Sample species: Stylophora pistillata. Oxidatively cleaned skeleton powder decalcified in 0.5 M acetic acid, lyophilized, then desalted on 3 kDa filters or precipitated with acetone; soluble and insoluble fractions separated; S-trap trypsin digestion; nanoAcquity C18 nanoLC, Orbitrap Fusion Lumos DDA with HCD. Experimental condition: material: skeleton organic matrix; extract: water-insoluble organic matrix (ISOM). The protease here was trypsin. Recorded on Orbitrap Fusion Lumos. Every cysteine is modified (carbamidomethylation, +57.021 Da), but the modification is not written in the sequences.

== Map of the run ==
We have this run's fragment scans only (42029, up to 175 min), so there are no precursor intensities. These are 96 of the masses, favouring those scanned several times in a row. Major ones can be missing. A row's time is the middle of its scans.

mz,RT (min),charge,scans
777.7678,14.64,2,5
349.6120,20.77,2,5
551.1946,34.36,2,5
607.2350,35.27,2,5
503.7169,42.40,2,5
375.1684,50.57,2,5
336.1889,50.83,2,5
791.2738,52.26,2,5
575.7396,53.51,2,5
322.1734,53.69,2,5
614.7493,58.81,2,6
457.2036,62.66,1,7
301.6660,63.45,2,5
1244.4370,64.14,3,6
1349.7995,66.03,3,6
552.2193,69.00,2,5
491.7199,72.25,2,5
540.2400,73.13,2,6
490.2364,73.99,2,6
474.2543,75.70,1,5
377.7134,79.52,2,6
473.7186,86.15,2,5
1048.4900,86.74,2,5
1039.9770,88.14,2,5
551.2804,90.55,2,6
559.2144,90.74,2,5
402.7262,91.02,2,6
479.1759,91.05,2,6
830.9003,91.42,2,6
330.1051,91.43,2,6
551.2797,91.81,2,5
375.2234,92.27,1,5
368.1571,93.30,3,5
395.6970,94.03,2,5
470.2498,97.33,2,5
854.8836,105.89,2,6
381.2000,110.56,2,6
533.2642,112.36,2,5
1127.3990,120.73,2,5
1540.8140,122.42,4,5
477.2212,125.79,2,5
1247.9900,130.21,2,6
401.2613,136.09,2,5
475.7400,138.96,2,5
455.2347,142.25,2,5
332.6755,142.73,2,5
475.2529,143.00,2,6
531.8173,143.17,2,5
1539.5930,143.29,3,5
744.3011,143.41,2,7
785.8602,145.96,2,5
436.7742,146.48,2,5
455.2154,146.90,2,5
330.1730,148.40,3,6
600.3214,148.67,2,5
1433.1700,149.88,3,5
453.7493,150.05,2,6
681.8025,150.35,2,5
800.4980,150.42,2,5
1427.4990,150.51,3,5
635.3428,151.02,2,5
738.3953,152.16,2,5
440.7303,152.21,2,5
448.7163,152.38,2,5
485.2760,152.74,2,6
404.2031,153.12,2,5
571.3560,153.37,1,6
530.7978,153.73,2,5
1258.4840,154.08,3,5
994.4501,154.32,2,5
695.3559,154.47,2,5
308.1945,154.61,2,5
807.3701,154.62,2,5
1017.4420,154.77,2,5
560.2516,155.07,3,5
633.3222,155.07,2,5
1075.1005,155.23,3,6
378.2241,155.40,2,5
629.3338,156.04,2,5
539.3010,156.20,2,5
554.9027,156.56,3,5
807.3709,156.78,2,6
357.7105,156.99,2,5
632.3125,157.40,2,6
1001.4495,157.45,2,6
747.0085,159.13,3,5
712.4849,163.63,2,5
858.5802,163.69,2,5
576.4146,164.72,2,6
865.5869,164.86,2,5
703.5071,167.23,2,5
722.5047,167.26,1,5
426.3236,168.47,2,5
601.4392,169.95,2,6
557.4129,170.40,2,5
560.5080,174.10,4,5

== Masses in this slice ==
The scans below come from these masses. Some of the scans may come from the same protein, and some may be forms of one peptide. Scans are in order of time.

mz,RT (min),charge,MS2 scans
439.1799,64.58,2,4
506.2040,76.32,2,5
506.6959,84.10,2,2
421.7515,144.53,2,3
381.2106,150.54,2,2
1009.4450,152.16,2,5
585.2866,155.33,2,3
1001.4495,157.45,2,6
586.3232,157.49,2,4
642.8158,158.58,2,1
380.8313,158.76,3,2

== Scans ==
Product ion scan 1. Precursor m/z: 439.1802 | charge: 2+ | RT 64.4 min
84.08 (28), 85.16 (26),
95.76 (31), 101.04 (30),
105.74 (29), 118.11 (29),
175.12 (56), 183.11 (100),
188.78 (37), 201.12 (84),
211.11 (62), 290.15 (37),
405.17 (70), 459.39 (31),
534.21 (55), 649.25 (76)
Plausible peptides: {"EVDEDDR": "99%"}
Annotated peaks: {"y1": 175.12, "a2": 201.12, "b2-H2O": 211.11, "y2": 290.15, "y3": 405.17, "y4": 534.21, "y5": 649.25}

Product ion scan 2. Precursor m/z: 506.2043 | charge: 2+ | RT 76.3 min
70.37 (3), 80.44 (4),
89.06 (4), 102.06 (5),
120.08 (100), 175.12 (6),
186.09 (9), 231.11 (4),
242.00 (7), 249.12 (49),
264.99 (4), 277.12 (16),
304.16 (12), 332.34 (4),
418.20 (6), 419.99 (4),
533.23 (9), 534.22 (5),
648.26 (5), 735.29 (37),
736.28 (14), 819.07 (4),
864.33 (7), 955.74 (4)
Plausible peptides: {"FESDDNER": "99%"}
Annotated peaks: {"imm(E)": 102.06, "imm(F)": 120.08, "y1": 175.12, "a2": 249.12, "b2": 277.12, "y2": 304.16, "y3": 418.20, "y4": 533.23, "y5": 648.26, "y6": 735.29, "y7": 864.33}

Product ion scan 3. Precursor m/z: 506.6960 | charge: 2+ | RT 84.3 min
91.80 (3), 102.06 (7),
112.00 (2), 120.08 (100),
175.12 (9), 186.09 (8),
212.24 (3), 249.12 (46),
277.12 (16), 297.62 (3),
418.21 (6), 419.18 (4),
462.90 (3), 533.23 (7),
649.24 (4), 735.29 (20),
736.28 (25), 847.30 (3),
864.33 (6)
Plausible peptides: no peptide assigned

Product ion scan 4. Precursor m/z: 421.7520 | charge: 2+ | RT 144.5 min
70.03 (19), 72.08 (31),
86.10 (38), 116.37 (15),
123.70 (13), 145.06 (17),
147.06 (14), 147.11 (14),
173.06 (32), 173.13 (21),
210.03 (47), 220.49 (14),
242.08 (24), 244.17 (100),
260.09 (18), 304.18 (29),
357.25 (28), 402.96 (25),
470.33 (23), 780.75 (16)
Plausible peptides: {"DGSLILPK": "99%"}
Annotated peaks: {"imm(L/I)": 86.10, "a2": 145.06, "y1": 147.11, "b2": 173.06, "b3-H2O": 242.08, "y2": 244.17, "b3": 260.09, "y3": 357.25, "y4": 470.33}

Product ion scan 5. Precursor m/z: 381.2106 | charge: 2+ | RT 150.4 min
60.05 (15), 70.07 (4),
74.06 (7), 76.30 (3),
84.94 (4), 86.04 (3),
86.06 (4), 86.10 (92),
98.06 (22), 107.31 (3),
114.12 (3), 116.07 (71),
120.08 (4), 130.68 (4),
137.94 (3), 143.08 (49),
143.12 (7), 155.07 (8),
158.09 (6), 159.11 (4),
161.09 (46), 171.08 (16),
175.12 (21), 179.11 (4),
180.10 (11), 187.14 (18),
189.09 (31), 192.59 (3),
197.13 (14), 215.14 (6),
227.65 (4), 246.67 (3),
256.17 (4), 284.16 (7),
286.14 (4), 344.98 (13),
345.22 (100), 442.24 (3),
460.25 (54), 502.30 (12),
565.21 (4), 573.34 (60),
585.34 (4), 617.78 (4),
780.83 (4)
Plausible peptides: {"STLDGIR": "95%"}
Annotated peaks: {"a1": 60.05, "imm(T)": 74.06, "imm(L/I)": 86.10, "y1-NH3": 158.09, "a2": 161.09, "b2-H2O": 171.08, "y1": 175.12, "int TL-CO": 187.14, "b2": 189.09, "int TL-H2O": 197.13, "int TL": 215.14, "b3-H2O": 284.16, "int LDG": 286.14, "y3": 345.22, "y4-H2O": 442.24, "y4": 460.25, "y5": 573.34}

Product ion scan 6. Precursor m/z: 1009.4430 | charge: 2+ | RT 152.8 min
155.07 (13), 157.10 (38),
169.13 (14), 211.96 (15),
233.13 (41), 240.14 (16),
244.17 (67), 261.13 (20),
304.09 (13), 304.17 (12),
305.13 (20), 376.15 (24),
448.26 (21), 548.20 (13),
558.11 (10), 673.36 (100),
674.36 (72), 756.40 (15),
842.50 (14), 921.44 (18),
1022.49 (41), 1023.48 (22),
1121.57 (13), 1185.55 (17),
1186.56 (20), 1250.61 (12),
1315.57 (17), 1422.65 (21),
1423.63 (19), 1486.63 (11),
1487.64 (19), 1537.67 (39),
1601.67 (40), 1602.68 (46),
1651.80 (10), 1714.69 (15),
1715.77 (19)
Plausible peptides: {"GVM[Oxidation]IDGDEYTTM[Oxidation]PQGFPK": "99%"}
Annotated peaks: {"b2": 157.10, "b3-CH4SO": 240.14, "y2": 244.17, "int M[Oxidation]ID": 376.15, "y4": 448.26, "y6": 673.36, "y7-CH4SO": 756.40, "y8": 921.44, "y9": 1022.49, "y10": 1185.55, "y13-CH4SO": 1422.65, "y13": 1486.63, "y13+i": 1487.64, "y14-CH4SO": 1537.67, "y14": 1601.67, "y14+i": 1602.68}

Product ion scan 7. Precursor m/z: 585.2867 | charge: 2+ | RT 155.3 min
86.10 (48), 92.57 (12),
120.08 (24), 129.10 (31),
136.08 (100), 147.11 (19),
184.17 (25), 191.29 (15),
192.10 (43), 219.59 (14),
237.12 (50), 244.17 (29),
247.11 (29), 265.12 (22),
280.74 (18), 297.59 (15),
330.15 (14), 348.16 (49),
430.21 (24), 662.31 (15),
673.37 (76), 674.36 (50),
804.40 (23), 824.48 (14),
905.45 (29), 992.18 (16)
Plausible peptides: {"YTTMPQGFPK": "99%"}
Annotated peaks: {"imm(F)": 120.08, "y1-H2O": 129.10, "imm(Y)": 136.08, "y1": 147.11, "a2": 237.12, "y2": 244.17, "b2-H2O": 247.11, "b2": 265.12, "int TMP": 330.15, "b3-H2O": 348.16, "int PQGF": 430.21, "y6": 673.37, "y7": 804.40, "y8": 905.45}

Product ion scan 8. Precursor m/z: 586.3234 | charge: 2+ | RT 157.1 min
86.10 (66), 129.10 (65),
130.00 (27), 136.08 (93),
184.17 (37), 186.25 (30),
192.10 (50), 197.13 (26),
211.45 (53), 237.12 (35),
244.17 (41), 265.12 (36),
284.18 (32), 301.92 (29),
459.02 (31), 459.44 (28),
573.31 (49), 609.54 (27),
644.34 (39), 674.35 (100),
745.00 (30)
Plausible peptides: {"KLSSPNGQNPK isolated at M+2": "50%"}
Annotated peaks: {"imm(L/I)": 86.10, "y1-H2O": 129.10, "y2": 244.17}

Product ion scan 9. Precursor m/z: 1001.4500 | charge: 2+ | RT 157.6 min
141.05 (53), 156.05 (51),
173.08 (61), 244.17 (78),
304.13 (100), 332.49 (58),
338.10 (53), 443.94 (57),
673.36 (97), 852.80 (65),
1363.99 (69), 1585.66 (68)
Compared with scan 6, this peptide measures about 15.99 Da lighter. The peaks in common include that scan's y2 and y6. Shifted by that mass: that scan's y14 to 1585.66.
Plausible peptides: {"GVM[Oxidation]IDGDEYTTMPQGFPK": "60%"}
Annotated peaks: {"y2": 244.17, "b3": 304.13, "y6": 673.36, "y14": 1585.66}

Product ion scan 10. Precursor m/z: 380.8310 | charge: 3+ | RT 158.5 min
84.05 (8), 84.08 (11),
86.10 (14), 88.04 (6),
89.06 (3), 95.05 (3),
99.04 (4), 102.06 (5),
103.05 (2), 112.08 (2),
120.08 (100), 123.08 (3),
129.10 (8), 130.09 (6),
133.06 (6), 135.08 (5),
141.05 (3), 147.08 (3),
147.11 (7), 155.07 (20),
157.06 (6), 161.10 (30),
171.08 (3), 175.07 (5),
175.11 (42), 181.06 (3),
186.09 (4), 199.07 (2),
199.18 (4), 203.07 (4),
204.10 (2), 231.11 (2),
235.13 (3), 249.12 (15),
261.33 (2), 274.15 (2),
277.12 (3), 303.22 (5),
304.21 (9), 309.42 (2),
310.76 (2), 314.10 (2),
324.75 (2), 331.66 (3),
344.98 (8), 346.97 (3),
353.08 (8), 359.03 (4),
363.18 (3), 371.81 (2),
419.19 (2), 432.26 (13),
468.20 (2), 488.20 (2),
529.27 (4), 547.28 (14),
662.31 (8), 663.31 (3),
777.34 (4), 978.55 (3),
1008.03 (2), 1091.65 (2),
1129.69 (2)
Against scan 2, the neutral mass is about 129.08 Da heavier. Shared peaks include that scan's b2. Moved by the same mass: scan 2's y3 to 547.28 (y4 here), y4 to 662.31 (y5 here), y5 to 777.34 (y6 here).
Plausible peptides: {"FESDDN[Deamidated]ERK": "99%"}
Annotated peaks: {"imm(E-H2O)": 84.05, "imm(K-NH3)": 84.08, "imm(D)": 88.04, "imm(E)": 102.06, "imm(F)": 120.08, "y1-H2O": 129.10, "y1-NH3": 130.09, "y1": 147.11, "a2": 249.12, "y4^2": 274.15, "b2": 277.12, "y2": 303.22, "y5^2": 331.66, "y3": 432.26, "y8-H2O^2": 488.20, "y4-H2O": 529.27, "y4": 547.28, "y5": 662.31, "y6": 777.34}

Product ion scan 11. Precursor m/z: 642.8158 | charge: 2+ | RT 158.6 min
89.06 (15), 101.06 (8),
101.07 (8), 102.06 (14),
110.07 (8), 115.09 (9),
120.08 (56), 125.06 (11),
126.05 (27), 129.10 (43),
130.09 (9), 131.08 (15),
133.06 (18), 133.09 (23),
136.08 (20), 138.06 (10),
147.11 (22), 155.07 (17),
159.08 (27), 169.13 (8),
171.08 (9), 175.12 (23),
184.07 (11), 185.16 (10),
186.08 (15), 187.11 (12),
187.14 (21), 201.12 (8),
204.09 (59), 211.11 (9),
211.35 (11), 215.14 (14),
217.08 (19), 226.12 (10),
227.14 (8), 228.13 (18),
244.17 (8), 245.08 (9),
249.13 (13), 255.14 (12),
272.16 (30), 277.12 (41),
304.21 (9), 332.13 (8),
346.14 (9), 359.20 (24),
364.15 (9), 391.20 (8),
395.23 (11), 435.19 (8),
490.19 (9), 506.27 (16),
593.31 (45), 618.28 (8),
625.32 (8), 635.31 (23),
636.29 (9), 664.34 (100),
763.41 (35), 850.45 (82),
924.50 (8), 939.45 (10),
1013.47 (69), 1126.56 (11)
Plausible peptides: {"SAIM[Dioxidation]SVASFSPR": "45%", "SALM[Dioxidation]SVASFSPR": "45%"}
Annotated peaks (first sequence): {"imm(F)": 120.08, "a2": 131.08, "b2": 159.08, "y1": 175.12, "int SV": 187.11, "a3": 244.17, "int IM[Dioxidation]-CO": 249.13, "y2-NH3": 255.14, "b3": 272.16, "int IM[Dioxidation]": 277.12, "int IM[Dioxidation]S-H2O": 346.14, "y3": 359.20, "int IM[Dioxidation]S": 364.15, "b4": 435.19, "y4": 506.27, "y5": 593.31, "y6": 664.34, "y7": 763.41, "y8": 850.45, "b10": 1013.47, "y10": 1126.56}

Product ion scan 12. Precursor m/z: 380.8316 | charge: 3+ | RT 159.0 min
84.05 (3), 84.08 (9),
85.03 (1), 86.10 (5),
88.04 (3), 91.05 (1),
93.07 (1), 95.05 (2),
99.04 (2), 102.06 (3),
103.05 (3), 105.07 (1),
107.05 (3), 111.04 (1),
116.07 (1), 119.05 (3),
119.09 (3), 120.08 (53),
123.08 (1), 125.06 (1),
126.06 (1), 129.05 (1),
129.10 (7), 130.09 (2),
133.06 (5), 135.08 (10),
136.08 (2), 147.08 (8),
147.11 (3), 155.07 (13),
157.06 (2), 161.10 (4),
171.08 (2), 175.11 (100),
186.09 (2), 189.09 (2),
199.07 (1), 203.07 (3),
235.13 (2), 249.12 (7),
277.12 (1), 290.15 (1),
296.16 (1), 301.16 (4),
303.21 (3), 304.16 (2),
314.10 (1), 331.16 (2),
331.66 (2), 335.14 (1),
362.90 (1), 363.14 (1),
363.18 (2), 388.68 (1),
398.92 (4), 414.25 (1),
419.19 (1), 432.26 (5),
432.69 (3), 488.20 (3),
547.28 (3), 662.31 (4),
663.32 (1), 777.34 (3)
Same precursor as scan 10 and at about the same time. Recurring here: that scan's b2, y1, y2, y3, y4, y5, y5^2 and y6.
Plausible peptides: {"FESDDN[Deamidated]ERK": "98%"}
Annotated peaks: {"imm(E-H2O)": 84.05, "imm(K-NH3)": 84.08, "imm(D)": 88.04, "imm(E)": 102.06, "imm(F)": 120.08, "y1-H2O": 129.10, "y1-NH3": 130.09, "y1": 147.11, "a2": 249.12, "b2": 277.12, "y2": 303.21, "y5^2": 331.66, "y3-H2O": 414.25, "y3": 432.26, "y7^2": 432.69, "y8-H2O^2": 488.20, "y4": 547.28, "y5": 662.31, "y6": 777.34}

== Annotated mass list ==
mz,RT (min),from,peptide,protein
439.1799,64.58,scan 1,EVDEDDR,Uncharacterized protein (A0A2B4SRX6)
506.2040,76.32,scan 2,FESDDNER,Uncharacterized protein (A0A2B4SRX6)
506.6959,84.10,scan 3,unlabelled,-
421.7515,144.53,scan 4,DGSLILPK,Galaxin-like repeats domain-containing protein (A0A2B4S4I5)
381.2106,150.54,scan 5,STLDGIR,Uncharacterized protein (A0A2B4SRX6)
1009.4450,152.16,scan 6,GVM[Oxidation]IDGDEYTTM[Oxidation]PQGFPK,Uncharacterized protein (A0A2B4SRX6)
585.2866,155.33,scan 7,YTTMPQGFPK,Uncharacterized protein (A0A2B4SRX6)
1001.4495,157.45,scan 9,GVM[Oxidation]IDGDEYTTMPQGFPK (uncertain),"Uncharacterized protein (A0A2B4SRX6), if the peptide is right"
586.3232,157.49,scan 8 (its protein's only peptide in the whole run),KLSSPNGQNPK isolated at M+2 (only a guess),"CNTRL, if the peptide is right (rests on one peptide)"
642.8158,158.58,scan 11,SAIM[Dioxidation]SVASFSPR (I or L uncertain),Zona pellucida-like protein (M1SUP2)
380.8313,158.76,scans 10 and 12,FESDDN[Deamidated]ERK,Uncharacterized protein (A0A2B4SRX6)

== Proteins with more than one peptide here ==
- Scans 1, 2, 5, 6, 7, 10 and 12: 6 peptides of Uncharacterized protein (AWC38_SpisGene3547, A0A2B4SRX6). These scans cover residues 182-188, 276-282 and 326-352 of its 407 residues. Scan 9 may belong here too.